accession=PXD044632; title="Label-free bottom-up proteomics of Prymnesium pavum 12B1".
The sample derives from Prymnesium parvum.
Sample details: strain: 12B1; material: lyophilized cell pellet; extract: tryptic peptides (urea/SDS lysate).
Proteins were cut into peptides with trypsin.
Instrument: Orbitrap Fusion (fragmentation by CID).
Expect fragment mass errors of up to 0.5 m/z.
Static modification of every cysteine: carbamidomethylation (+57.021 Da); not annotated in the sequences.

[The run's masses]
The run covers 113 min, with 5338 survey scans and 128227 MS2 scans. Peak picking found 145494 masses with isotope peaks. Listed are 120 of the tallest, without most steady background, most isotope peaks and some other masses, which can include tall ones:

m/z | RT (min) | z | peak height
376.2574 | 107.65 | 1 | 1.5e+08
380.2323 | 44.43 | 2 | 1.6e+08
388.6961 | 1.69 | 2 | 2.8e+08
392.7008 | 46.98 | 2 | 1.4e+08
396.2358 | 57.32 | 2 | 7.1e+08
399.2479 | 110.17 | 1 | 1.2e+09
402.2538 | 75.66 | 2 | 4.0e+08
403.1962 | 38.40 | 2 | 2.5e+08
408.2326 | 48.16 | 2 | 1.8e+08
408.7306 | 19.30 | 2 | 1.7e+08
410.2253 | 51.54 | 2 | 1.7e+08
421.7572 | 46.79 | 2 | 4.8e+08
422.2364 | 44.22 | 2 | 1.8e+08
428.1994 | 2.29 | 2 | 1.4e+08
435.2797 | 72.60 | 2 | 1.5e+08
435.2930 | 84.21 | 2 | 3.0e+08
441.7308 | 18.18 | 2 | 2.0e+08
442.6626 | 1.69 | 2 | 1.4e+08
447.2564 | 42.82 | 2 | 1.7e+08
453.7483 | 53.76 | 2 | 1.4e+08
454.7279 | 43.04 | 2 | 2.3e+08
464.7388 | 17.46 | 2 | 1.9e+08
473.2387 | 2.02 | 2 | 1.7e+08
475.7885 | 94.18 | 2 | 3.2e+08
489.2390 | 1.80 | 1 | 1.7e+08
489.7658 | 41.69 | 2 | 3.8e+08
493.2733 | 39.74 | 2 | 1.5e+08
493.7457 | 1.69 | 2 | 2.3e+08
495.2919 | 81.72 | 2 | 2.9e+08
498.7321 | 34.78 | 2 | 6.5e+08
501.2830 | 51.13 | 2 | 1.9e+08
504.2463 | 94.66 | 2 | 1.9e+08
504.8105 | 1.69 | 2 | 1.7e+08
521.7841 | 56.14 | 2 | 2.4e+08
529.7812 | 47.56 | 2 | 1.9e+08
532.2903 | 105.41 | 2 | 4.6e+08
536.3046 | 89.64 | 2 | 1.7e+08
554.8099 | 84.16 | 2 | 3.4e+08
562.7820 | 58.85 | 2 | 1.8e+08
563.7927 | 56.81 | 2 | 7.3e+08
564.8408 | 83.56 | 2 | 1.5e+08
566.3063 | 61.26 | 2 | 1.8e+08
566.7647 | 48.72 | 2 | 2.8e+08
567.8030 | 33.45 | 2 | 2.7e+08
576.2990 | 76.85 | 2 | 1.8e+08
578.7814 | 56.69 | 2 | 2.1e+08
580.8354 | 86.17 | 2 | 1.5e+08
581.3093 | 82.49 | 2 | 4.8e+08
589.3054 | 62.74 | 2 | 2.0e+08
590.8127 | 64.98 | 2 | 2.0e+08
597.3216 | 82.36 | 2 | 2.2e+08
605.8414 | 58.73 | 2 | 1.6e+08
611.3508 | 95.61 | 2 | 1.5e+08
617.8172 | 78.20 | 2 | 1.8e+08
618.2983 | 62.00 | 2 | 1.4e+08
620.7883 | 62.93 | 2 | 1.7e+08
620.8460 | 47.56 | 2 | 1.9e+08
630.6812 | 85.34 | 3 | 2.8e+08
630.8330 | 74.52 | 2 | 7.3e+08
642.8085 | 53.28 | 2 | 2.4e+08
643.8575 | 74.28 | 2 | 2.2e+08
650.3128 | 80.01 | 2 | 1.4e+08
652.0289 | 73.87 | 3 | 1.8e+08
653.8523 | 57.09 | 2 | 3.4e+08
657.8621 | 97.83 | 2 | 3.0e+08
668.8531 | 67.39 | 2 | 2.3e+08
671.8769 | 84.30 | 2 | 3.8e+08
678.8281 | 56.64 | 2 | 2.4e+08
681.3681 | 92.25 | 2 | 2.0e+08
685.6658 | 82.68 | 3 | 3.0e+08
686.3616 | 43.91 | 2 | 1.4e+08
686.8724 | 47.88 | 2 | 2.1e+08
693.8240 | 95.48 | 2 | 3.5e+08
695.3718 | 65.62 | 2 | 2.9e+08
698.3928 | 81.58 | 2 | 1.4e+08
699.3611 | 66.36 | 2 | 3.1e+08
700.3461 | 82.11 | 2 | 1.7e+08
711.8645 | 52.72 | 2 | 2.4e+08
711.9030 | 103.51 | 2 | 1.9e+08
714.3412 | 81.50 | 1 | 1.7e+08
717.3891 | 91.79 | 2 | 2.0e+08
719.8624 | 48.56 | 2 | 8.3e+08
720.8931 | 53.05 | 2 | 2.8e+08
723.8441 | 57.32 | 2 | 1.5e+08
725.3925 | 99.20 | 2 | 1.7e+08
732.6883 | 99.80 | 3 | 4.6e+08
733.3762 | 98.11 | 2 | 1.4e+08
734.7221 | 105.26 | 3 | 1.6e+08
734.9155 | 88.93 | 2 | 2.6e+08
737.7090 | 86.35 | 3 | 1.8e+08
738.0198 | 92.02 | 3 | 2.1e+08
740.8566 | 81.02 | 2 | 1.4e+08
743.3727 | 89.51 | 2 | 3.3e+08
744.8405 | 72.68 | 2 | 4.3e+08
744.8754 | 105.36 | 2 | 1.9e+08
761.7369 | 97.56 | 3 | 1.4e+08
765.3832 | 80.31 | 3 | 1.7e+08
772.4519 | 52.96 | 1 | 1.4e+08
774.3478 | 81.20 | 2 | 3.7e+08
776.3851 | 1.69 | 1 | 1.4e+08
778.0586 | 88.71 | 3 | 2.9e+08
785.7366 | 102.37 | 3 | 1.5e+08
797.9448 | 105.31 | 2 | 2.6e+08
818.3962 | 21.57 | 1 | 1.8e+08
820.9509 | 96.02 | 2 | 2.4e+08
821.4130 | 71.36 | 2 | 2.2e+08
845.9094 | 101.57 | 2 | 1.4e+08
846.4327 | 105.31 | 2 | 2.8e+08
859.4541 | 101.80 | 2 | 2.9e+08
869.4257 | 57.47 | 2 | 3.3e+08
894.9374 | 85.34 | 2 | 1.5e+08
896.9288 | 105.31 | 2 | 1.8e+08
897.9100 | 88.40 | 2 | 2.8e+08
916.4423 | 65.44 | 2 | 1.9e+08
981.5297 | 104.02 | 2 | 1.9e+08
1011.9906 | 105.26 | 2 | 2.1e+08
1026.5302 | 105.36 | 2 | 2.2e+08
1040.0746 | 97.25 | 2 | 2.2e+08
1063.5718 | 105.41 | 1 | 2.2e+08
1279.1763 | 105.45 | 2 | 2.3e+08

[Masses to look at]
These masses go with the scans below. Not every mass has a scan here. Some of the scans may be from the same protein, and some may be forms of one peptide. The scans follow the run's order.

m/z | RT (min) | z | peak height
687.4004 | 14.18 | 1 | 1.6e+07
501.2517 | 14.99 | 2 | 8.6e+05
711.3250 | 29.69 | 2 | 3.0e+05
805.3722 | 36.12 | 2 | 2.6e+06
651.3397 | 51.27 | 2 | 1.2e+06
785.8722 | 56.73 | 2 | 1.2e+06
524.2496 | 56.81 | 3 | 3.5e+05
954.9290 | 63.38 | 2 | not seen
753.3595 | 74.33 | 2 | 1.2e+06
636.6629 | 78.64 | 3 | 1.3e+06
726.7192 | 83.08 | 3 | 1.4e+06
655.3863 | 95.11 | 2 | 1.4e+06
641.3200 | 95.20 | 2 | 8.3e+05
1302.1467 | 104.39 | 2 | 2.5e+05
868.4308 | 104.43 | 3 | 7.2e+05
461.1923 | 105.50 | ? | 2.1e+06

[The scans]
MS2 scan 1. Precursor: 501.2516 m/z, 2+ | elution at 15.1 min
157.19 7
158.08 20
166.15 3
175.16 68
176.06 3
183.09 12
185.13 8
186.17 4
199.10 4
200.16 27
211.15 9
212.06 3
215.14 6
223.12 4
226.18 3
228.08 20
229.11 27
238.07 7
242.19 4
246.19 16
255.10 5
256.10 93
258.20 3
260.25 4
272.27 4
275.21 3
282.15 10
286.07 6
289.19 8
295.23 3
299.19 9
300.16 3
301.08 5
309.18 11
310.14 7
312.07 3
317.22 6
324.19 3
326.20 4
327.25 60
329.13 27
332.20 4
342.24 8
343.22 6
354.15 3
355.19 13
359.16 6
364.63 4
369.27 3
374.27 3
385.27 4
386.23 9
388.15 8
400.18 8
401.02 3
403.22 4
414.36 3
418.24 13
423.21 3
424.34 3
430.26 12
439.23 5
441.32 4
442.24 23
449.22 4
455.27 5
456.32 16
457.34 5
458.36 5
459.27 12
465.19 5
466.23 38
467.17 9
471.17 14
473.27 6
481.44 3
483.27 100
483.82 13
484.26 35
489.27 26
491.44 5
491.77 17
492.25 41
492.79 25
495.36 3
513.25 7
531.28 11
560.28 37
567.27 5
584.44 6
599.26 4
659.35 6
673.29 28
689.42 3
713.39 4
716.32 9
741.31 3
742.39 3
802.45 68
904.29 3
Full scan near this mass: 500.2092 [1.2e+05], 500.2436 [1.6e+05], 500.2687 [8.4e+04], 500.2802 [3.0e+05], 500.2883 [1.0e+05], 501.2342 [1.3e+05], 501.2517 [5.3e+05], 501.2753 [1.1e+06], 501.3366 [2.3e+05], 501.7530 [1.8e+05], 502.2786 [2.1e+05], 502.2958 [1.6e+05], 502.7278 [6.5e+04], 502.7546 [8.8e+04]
Fragment matches: 175.16 [y1], 802.45 [y7], 492.25 [parent-H2O++], 466.23 [y8++], 560.28 [y5], 673.29 [y6], 200.16 [b2], 329.13 [b3], 489.27 [y4], 442.24 [b4], 158.08 [y1-NH3], 418.24 [y3], 183.09 [b2-NH3], 289.19 [y2], 400.18 [y3-H2O], 513.25 [b5], 584.44 [b6], 567.27 [b6-NH3], 301.08 [a3], 713.39 [b7], 424.34 [b4-H2O], 495.36 [b5-H2O], 312.07 [b3-NH3], 401.02 [y3-H2O isotope]
Putative IDs:
- AQEIAAENR | 0.99

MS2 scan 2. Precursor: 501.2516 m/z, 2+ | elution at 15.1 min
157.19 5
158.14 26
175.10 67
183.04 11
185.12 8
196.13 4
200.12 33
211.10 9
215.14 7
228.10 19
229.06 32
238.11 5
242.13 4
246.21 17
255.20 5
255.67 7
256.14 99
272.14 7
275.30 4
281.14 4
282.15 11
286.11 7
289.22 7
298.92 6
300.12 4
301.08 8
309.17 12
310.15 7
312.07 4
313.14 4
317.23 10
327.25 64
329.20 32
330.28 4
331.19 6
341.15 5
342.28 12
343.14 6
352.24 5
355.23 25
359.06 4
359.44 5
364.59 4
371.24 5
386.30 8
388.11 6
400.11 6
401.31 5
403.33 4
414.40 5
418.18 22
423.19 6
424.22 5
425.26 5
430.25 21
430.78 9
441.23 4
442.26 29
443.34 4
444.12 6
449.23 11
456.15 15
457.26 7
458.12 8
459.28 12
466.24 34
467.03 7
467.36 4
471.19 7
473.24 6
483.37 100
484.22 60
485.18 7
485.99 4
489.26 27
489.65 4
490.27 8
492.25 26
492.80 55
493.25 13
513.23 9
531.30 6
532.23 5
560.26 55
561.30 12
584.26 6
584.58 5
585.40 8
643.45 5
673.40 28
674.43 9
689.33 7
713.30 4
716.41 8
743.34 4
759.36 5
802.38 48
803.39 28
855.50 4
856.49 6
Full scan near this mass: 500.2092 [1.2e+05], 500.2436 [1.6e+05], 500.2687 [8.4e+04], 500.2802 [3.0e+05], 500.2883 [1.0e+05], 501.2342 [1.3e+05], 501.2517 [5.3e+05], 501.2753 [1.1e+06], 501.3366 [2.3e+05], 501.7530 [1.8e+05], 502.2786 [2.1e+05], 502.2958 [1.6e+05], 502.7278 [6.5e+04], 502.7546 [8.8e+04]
The same precursor as scan 1 and at about the same time. Shared peaks include scan 1's b7, y1, y2, y3, y4, y5, y6 and y7.
Fragment matches: 175.10 [y1], 560.26 [y5], 802.38 [y7], 200.12 [b2], 329.20 [b3], 442.26 [b4], 803.39 [y7 isotope], 673.40 [y6], 489.26 [y4], 158.14 [y1-NH3], 492.25 [parent-H2O++], 418.18 [y3], 561.30 [y5 isotope], 183.04 [b2-NH3], 513.23 [b5], 674.43 [y6 isotope], 301.08 [a3], 289.22 [y2], 584.26 [b6], 425.26 [b4-NH3], 312.07 [b3-NH3], 443.34 [b4 isotope], 713.30 [b7]
Putative IDs:
- AQEIAAENR | 0.99

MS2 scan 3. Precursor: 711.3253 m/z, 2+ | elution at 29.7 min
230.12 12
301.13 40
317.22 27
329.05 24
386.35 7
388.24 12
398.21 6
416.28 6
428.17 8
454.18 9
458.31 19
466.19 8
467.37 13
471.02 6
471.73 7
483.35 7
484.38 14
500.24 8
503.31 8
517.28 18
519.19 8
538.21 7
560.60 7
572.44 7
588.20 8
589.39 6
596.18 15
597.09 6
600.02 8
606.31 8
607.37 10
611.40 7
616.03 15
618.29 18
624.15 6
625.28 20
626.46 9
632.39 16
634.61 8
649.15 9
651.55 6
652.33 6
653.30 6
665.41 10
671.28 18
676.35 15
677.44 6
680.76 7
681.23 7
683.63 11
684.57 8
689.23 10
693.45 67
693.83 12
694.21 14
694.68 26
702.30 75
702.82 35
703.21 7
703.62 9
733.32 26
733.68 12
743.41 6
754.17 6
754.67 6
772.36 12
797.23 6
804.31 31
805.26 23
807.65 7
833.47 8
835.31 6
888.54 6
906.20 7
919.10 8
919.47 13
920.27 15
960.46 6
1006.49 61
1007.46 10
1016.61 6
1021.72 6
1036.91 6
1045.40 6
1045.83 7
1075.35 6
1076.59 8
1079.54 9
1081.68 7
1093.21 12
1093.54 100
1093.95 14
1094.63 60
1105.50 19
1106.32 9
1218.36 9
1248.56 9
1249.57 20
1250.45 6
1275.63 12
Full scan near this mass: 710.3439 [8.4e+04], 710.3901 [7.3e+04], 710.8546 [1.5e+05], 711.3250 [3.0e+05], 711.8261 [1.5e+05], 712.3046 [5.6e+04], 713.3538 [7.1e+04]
Fragment matches: 1093.54 [y11], 702.30 [parent-H2O++], 1006.49 [y10], 301.13 [a4], 804.31 [y8], 317.22 [y3], 733.32 [y7], 329.05 [b4], 1249.57 [y13], 625.28 [y13++], 1105.50 [b12], 671.28 [b8-H2O], 517.28 [y5], 618.29 [b7], 632.39 [y6], 919.47 [y9], 772.36 [b9-H2O], 230.12 [b3], 388.24 [y4], 1007.46 [y10 isotope], 689.23 [b8], 1106.32 [b12 isotope], 500.24 [y5-NH3], 503.31 [b6], 398.21 [b5-H2O], 416.28 [b5], 1250.45 [y13 isotope]
Putative IDs:
- TAGVSSDATDEAAAR | 0.99

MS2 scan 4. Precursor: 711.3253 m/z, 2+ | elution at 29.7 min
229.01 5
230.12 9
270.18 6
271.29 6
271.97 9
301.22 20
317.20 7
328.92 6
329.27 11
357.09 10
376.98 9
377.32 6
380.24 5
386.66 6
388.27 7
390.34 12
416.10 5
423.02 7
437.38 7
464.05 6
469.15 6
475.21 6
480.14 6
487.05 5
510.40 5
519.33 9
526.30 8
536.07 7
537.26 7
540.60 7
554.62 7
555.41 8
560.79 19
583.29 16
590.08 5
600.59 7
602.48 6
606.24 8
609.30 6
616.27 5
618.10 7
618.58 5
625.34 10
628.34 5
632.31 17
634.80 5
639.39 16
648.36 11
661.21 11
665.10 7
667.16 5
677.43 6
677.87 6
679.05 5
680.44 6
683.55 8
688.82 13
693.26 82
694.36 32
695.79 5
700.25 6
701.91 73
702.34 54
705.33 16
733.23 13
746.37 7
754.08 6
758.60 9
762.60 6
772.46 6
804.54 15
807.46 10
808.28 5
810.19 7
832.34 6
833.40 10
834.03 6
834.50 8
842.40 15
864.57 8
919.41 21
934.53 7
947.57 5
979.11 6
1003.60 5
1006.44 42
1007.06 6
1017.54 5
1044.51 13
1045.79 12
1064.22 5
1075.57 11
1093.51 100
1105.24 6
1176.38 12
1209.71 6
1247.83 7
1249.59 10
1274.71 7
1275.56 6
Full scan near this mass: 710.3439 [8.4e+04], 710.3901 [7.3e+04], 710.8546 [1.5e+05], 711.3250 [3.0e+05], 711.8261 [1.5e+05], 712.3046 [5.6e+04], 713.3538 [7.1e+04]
Same precursor as scan 3 and at about the same time. Recurring here: that scan's y6, y7, y8, y9, y10, y11, y13 and y13++.
Fragment matches: 1093.51 [y11], 701.91 [parent-H2O++], 1006.44 [y10], 919.41 [y9], 301.22 [a4], 632.31 [y6], 804.54 [y8], 733.23 [y7], 1176.38 [b13], 329.27 [b4], 1249.59 [y13], 625.34 [y13++], 230.12 [b3], 317.20 [y3], 475.21 [a6], 772.46 [b9-H2O], 416.10 [b5]
Putative IDs:
- TAGVSSDATDEAAAR | 0.99

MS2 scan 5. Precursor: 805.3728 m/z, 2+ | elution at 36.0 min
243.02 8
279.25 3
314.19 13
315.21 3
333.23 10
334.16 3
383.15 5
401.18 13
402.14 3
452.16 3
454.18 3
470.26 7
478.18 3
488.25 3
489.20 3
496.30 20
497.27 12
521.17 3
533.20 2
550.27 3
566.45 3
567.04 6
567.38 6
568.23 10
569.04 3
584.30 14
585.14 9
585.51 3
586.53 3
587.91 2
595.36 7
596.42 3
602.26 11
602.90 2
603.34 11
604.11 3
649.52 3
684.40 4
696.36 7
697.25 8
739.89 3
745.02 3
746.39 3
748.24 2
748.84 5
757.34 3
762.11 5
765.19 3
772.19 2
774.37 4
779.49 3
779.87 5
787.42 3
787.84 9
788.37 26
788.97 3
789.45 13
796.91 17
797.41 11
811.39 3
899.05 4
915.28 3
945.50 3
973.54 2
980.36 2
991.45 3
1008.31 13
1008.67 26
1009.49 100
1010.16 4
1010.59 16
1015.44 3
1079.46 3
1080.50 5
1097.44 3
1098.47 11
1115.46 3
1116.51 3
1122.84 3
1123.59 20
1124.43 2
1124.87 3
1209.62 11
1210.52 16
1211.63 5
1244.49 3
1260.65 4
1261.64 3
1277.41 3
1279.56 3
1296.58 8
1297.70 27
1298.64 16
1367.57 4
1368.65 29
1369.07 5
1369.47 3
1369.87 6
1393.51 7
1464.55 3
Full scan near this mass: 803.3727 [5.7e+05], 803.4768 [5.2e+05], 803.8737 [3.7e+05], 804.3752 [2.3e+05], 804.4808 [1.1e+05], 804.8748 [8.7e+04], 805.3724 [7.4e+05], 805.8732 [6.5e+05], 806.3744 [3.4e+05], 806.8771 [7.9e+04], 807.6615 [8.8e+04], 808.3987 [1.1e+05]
Fragment matches: 1008.67 [y9], 496.30 [y4], 584.30 [b6-H2O], 401.18 [b4], 314.19 [b3], 1209.62 [y11], 602.26 [b6], 333.23 [y3], 1296.58 [y12], 696.36 [y6], 470.26 [b5-H2O], 595.36 [y5], 383.15 [b4-H2O], 684.40 [y13++], 1260.65 [b12-NH3], 1261.64 [b12-NH3 isotope], 402.14 [b4 isotope], 488.25 [b5], 596.42 [y5 isotope], 1015.44 [b10], 1097.44 [b11-NH3]
Putative IDs:
- NQASSNPTNTVYDAK | 0.98

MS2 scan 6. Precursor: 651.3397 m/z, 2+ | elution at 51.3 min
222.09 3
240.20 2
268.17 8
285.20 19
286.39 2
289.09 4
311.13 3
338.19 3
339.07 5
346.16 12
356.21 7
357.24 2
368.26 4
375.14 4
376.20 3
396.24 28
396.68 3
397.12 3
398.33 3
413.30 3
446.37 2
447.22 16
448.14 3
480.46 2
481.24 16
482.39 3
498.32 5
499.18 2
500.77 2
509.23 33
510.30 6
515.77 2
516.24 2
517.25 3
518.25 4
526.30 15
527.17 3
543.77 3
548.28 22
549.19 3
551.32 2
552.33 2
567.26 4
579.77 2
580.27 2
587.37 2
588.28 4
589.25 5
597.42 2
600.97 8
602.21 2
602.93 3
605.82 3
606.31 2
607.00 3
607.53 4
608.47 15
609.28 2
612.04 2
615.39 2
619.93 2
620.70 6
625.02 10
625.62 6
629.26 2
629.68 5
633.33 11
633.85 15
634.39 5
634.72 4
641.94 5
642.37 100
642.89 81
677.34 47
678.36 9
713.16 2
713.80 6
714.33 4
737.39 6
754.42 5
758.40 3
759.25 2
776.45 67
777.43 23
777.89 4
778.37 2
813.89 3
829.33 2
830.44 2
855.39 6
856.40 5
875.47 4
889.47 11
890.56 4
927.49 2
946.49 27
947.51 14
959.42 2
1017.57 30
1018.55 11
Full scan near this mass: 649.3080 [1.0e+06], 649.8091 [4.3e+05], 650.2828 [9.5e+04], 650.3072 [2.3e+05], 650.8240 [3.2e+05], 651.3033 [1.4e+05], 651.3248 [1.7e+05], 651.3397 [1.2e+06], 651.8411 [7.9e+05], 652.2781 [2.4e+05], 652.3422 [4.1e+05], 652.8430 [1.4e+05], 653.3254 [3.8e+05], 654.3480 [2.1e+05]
Fragment matches: 642.37 [parent-H2O++], 776.45 [y7], 677.34 [y6], 509.23 [y10++ or b6-NH3], 1017.57 [y10], 396.24 [b5-NH3], 946.49 [y9], 777.43 [y7 isotope], 548.28 [y5], 285.20 [b3], 447.22 [y4], 526.30 [b6], 947.51 [y9 isotope], 346.16 [y3], 1018.55 [y10 isotope], 889.47 [y8], 678.36 [y6 isotope], 268.17 [b3-NH3], 356.21 [b4], 855.39 [b9], 737.39 [b8-NH3], 754.42 [b8], 289.09 [y2], 890.56 [y8 isotope], 549.19 [y5 isotope], 448.14 [y4 isotope], 338.19 [b4-H2O], 758.40 [y7-H2O], 413.30 [b5], 527.17 [b6 isotope], 357.24 [b4 isotope]
Putative IDs:
- QGVAGIVETTGNR | 0.99

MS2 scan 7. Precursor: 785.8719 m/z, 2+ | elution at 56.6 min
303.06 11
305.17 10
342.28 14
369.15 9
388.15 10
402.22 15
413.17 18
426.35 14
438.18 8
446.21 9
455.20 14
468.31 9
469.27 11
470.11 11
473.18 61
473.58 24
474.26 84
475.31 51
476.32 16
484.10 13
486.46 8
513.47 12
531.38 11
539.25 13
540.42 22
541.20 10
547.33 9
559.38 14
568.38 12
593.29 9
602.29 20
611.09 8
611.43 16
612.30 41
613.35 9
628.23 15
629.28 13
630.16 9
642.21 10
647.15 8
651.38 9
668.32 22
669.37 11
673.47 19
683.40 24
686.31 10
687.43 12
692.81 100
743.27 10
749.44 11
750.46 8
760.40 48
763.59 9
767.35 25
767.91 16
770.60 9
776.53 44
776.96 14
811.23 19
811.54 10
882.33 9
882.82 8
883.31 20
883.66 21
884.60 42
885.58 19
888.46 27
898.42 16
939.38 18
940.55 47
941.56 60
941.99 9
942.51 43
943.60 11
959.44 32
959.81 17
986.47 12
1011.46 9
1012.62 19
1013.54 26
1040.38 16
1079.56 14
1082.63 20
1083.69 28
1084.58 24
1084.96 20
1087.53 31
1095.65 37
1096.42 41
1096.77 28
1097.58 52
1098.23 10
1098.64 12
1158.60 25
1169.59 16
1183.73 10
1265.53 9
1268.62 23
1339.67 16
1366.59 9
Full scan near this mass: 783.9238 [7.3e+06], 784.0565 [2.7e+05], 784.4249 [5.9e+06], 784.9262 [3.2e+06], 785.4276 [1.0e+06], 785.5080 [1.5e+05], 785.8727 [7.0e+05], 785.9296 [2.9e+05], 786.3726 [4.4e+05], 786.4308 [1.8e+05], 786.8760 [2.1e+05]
Fragment matches: 692.81 [y14++], 760.40 [y8], 776.53 [parent-H2O++], 612.30 [b6], 959.44 [y10], 1087.53 [y11], 888.46 [y9], 1158.60 [y12], 683.40 [b7], 1268.62 [b13], 602.29 [y6], 673.47 [y7], 413.17 [b4], 1169.59 [b12], 898.42 [b9], 1040.38 [b11], 1339.67 [b14], 402.22 [y4], 484.10 [b5], 303.06 [y3], 531.38 [y5], 613.35 [b6 isotope]
Putative IDs:
- ADPEAQAQSAAEVAGR | 0.99

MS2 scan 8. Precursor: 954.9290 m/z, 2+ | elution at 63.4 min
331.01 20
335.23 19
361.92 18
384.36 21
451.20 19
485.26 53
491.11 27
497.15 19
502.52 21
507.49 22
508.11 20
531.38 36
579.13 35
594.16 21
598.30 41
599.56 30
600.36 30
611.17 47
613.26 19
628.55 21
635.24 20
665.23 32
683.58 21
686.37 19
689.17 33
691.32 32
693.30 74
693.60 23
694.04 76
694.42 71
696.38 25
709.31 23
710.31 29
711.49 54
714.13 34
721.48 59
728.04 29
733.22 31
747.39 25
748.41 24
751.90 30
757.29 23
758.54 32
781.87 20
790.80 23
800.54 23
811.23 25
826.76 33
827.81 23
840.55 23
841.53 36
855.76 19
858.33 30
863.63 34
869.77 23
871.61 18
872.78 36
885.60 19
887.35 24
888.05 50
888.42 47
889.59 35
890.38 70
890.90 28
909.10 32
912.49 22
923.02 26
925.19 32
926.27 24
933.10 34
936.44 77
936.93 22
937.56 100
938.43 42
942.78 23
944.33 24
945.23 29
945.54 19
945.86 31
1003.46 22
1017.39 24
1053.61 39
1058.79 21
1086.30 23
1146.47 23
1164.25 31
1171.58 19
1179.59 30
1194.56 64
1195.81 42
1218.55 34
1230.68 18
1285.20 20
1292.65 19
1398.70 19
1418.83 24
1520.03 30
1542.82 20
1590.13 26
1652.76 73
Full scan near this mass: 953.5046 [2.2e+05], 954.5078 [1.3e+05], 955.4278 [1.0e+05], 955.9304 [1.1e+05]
Fragment matches: none
Putative IDs: no peptide assigned

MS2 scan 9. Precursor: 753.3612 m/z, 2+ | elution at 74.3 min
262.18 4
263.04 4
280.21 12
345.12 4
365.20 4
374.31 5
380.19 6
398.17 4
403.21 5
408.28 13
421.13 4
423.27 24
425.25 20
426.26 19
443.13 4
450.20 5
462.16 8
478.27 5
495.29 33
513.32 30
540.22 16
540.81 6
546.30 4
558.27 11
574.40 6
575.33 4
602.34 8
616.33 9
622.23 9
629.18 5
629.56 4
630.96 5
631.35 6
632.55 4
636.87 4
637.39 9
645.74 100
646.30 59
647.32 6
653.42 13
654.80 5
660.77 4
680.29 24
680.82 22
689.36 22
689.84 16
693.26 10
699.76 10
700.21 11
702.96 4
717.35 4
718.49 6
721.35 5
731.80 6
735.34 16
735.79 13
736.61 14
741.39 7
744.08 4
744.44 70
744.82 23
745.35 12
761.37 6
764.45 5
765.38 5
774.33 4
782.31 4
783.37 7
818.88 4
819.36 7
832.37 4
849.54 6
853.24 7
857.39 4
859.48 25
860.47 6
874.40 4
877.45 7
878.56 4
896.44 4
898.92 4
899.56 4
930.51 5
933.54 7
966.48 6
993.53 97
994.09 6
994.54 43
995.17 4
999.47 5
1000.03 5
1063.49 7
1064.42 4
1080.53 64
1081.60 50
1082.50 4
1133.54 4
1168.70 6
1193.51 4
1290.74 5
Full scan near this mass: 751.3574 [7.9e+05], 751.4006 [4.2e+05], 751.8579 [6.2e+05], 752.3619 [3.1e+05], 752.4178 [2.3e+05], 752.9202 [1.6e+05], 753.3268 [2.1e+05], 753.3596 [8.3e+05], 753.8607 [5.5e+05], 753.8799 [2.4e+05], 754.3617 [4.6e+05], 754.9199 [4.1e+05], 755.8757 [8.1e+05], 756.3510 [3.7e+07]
Fragment matches: 645.74 [y11++], 993.53 [y8], 744.44 [parent-H2O++], 1080.53 [y9], 495.29 [b6-H2O], 513.32 [b6], 689.36 [y12++], 425.25 [y3], 426.26 [b5], 540.22 [y4], 653.42 [y5], 408.28 [b5-H2O], 966.48 [b10], 1168.70 [b12], 764.45 [y6-H2O], 1290.74 [y11], 782.31 [y6], 896.44 [y7]
Putative IDs:
- AGSPLSPNELDSYR | 0.99

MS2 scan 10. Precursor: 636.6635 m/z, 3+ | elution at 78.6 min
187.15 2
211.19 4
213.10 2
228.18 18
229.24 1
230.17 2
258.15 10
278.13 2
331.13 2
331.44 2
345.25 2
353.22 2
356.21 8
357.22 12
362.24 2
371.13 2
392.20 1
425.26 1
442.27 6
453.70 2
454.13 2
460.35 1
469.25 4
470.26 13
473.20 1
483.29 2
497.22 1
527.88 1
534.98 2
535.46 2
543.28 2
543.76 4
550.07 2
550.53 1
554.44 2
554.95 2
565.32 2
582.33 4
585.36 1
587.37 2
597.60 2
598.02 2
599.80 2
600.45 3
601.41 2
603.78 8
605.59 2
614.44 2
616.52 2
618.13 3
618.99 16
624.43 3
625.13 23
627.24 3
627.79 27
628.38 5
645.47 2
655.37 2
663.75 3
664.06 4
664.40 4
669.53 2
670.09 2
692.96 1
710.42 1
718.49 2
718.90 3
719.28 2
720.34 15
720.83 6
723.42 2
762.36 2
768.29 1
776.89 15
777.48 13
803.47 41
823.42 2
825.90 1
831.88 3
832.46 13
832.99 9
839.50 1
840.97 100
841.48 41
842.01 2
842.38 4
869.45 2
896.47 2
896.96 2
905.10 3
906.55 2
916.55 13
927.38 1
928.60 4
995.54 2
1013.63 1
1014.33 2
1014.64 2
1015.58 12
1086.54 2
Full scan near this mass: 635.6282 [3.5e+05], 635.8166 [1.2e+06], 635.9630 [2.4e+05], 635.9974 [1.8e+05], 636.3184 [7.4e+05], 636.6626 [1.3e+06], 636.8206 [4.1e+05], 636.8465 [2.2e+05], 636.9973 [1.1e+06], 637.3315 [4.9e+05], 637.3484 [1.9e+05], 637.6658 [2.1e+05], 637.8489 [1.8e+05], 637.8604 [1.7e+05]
Fragment matches: 840.97 [y14++], 228.18 [b2], 720.34 [y12++], 776.89 [y13++], 357.22 [y9+++], 356.21 [b3], 442.27 [y4-H2O], 628.38 [y6-NH3], 664.06 [y11++], 582.33 [b5], 469.25 [b4], 211.19 [b2-NH3], 905.10 [y15++], 535.46 [y9++], 331.13 [y3], 565.32 [b5-NH3]
Putative IDs:
- VQQLLQEYFNGKEPSK | 0.99

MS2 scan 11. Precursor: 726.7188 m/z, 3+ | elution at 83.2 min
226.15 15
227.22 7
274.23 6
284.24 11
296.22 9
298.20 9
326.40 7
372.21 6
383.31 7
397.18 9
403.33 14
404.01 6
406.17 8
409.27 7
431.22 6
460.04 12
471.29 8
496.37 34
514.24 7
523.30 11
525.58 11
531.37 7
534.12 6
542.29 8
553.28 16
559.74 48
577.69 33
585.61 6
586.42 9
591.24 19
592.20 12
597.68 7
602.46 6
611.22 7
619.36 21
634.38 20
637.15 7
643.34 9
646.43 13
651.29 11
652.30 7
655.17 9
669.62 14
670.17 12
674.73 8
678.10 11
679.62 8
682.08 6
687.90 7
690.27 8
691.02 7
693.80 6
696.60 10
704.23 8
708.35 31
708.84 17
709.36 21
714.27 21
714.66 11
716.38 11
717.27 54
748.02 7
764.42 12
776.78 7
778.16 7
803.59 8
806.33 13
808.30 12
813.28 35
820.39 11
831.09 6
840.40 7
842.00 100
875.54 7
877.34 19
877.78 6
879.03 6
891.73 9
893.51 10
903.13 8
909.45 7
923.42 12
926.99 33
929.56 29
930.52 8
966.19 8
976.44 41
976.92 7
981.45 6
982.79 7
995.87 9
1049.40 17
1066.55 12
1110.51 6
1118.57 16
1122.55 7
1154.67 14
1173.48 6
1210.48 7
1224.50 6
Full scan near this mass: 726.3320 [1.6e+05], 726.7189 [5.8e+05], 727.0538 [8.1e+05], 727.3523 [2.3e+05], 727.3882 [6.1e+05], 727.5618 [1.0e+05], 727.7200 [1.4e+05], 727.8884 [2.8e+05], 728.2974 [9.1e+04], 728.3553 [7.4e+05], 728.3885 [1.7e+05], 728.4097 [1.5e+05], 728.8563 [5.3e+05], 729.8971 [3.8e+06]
Fragment matches: 842.00 [y16++], 976.44 [y19++], 813.28 [y15++], 496.37 [b5], 926.99 [y18++], 714.27 [b15++], 877.34 [y17++ or y8-NH3], 553.28 [b6], 669.62 [b14-H2O++], 764.42 [b16++], 716.38 [y13++], 651.29 [y5], 643.34 [b13++], 298.20 [a3], 409.27 [y3]
Putative IDs:
- LIVVAGPPSTHDPAATLEYAR | 0.99

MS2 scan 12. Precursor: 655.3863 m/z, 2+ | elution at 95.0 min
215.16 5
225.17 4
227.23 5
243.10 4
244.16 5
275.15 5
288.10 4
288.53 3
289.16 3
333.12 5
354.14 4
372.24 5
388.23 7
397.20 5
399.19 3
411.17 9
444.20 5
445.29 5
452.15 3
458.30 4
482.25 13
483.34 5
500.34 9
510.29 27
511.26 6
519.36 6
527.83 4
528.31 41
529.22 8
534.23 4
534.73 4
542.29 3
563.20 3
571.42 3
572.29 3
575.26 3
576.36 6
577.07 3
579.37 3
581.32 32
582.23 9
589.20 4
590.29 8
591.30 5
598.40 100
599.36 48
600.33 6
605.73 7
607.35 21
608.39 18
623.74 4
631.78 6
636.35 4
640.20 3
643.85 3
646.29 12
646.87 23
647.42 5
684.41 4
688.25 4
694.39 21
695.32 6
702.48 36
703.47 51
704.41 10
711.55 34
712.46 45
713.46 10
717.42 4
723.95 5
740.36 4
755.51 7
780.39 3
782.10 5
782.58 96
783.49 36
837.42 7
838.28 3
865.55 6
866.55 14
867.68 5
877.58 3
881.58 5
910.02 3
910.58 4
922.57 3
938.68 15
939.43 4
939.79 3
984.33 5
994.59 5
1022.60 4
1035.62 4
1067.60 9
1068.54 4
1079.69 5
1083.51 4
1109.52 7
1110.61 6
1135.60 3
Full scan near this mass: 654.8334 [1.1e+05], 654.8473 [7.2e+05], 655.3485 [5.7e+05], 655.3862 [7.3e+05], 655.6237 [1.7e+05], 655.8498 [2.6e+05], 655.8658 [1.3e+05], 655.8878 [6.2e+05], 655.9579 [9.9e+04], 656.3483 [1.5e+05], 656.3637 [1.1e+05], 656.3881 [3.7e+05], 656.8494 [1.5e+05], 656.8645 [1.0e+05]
Fragment matches: 598.40 [y5], 782.58 [y7], 712.46 [b7], 528.31 [b5], 783.49 [y7 isotope], 711.55 [y6], 581.32 [b6-H2O], 510.29 [b5-H2O], 694.39 [b7-H2O], 938.68 [y9], 646.29 [parent-H2O++], 713.46 [b7 isotope], 1067.60 [y10], 411.17 [b4-H2O], 500.34 [a5], 582.23 [b6-H2O isotope], 529.22 [b5 isotope], 388.23 [y3], 511.26 [b5-H2O isotope], 695.32 [b7-H2O isotope], 215.16 [a2], 275.15 [y2], 372.24 [b3], 881.58 [y8], 354.14 [b3-H2O], 1035.62 [b10], 1068.54 [y10 isotope], 243.10 [b2], 225.17 [b2-H2O], 922.57 [b9]
Putative IDs:
- ELEGVAIPILQK | 0.99

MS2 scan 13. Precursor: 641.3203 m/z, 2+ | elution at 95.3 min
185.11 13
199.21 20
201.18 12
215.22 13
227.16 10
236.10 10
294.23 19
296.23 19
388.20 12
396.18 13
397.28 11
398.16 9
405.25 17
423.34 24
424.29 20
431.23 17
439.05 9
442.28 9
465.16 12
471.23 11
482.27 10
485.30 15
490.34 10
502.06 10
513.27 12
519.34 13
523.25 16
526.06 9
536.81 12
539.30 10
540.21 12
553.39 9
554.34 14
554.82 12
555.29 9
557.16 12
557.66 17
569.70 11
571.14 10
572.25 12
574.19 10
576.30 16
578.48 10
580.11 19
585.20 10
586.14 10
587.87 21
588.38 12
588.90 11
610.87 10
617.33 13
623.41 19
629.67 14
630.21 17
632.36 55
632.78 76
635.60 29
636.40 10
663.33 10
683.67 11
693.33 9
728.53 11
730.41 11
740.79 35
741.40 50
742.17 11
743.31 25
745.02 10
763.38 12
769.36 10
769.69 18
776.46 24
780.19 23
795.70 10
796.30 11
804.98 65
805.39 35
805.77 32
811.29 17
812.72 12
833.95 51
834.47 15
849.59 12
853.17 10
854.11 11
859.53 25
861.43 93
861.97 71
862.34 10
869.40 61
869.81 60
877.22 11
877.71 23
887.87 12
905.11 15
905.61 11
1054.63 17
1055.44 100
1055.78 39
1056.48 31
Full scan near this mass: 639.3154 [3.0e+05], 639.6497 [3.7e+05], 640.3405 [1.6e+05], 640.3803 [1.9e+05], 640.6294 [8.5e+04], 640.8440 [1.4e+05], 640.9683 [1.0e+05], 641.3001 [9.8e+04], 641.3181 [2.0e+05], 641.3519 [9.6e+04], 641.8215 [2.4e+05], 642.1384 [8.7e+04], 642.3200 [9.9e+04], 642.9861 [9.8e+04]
Fragment matches: 1055.44 [y9], 632.78 [parent-H2O++], 859.53 [b8], 423.34 [y3], 199.21 [a2], 294.23 [y2], 554.34 [y4], 728.53 [b7], 796.30 [y6], 227.16 [b2]
Putative IDs:
- LLDGSELMEFK | 0.99

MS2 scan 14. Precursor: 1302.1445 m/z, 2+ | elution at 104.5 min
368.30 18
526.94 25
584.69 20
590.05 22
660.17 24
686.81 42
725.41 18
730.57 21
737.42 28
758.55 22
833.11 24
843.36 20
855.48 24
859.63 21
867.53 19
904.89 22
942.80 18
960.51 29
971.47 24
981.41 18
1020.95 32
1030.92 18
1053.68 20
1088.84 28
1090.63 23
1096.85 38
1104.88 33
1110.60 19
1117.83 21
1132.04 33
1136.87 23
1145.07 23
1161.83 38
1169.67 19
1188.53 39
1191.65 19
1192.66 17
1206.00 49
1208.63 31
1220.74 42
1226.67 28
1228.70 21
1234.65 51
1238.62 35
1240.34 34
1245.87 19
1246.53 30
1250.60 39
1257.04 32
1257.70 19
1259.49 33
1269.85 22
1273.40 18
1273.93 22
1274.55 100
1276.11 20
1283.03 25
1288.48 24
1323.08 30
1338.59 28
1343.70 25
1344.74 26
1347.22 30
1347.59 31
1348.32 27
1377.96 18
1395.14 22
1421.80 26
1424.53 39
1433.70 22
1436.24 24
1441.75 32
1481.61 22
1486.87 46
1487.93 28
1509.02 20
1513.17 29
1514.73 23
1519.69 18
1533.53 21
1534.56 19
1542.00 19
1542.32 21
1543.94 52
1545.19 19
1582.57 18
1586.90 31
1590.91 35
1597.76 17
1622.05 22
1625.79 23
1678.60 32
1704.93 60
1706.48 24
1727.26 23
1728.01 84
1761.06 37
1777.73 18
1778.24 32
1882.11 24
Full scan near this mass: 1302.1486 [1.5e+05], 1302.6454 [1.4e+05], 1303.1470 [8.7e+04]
Fragment matches: 1543.94 [y18], 1486.87 [y17], 1188.53 [b12], 1096.85 [y24++], 1778.24 [y20], 1487.93 [y17 isotope], 1344.74 [y15], 1882.11 [b20-H2O], 1117.83 [y13 or b11], 1228.70 [y14-NH3], 1245.87 [y14]
Putative IDs:
- SINPDEAVAYGAAVQGGVLSGAAADATK | 0.90

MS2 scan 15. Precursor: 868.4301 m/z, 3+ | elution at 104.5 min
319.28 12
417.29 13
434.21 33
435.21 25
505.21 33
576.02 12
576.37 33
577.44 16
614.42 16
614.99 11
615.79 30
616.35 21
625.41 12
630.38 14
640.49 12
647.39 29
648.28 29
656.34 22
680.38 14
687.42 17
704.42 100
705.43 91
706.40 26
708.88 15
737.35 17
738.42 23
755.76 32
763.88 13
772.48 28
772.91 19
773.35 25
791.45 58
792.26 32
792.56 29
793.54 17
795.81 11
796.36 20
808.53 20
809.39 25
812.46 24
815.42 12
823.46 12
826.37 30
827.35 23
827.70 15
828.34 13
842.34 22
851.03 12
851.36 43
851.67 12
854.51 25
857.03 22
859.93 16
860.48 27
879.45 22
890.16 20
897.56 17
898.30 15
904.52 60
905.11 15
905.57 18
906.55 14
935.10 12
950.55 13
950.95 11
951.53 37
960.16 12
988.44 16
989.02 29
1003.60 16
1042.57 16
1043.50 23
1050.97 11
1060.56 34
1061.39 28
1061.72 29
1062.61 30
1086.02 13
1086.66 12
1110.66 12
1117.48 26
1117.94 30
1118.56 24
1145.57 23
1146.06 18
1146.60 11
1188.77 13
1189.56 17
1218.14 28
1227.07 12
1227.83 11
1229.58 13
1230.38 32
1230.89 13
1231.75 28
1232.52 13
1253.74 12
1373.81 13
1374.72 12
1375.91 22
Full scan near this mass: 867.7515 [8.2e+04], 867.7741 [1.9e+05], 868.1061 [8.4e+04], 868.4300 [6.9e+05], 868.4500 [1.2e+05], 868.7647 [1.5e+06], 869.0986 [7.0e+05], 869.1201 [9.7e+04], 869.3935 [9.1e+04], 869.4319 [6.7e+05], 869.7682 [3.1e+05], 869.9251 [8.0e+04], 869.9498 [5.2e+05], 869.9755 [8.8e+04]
Fragment matches: 704.42 [y8], 904.52 [y10], 791.45 [y9], 1060.56 [b10 or y12], 434.21 [y4], 505.21 [y5], 576.37 [y6], 792.26 [y9 isotope], 826.37 [b8], 647.39 [y7], 772.48 [y18++ or b16++], 1117.48 [b11], 809.39 [b8-NH3], 1043.50 [b10-NH3 or y12-NH3], 656.34 [b6], 879.45 [b9-H2O], 897.56 [b9], 687.42 [y8-NH3], 1003.60 [y11], 577.44 [y6 isotope], 1042.57 [b10-H2O or y12-H2O], 630.38 [y7-NH3 or b13++], 950.55 [b20++], 417.29 [y4-NH3], 319.28 [y3]
Putative IDs:
- SINPDEAVAYGAAVQGGVLSGAAADATK | 0.99

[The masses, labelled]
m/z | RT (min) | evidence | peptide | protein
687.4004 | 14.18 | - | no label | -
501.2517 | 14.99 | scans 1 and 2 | AQEIAAENR | methylcrotonoyl-CoA carboxylase (A0AB34JWH3)
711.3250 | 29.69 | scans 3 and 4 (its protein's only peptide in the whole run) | TAGVSSDATDEAAAR | Myosin motor domain-containing protein (A0AB34INK7) (rests on one peptide)
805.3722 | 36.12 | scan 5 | NQASSNPTNTVYDAK | Uncharacterized protein (A0AB34K8Y4)
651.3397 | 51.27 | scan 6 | QGVAGIVETTGNR | 3-deoxy-7-phosphoheptulonate synthase (A0AB34JE75)
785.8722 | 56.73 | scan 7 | ADPEAQAQSAAEVAGR | 3-deoxy-7-phosphoheptulonate synthase (A0AB34JE75)
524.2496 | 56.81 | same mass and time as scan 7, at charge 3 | ADPEAQAQSAAEVAGR | 3-deoxy-7-phosphoheptulonate synthase (A0AB34JE75)
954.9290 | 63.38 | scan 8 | no label | -
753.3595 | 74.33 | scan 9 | AGSPLSPNELDSYR | methylcrotonoyl-CoA carboxylase (A0AB34JWH3)
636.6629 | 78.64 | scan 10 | VQQLLQEYFNGKEPSK | Uncharacterized protein (A0AB34K8Y4)
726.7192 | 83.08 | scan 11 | LIVVAGPPSTHDPAATLEYAR | 3-deoxy-7-phosphoheptulonate synthase (A0AB34JE75)
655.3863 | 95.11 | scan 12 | ELEGVAIPILQK | Uncharacterized protein (A0AB34K8Y4)
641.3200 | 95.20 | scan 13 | LLDGSELMEFK | methylcrotonoyl-CoA carboxylase (A0AB34JWH3)
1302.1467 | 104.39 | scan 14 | SINPDEAVAYGAAVQGGVLSGAAADATK | Uncharacterized protein (A0AB34K8Y4)
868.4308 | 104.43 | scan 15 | SINPDEAVAYGAAVQGGVLSGAAADATK | Uncharacterized protein (A0AB34K8Y4)
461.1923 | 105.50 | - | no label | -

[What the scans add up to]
- Scans 1, 2, 9 and 13: 3 peptides of methylcrotonoyl-CoA carboxylase (AB1Y20_015338, A0AB34JWH3). These scans cover residues 159-167, 341-351 and 496-509 of its 566 residues.
- Scans 5, 10, 12, 14 and 15: 4 peptides of Uncharacterized protein (AB1Y20_001834, A0AB34K8Y4). These scans cover residues 136-150, 424-467 and 676-687 of its 712 residues.
- Scans 6, 7 and 11: 3 peptides of 3-deoxy-7-phosphoheptulonate synthase (AB1Y20_003463, A0AB34JE75). These scans cover residues 67-87, 600-612 and 653-668 of its 741 residues.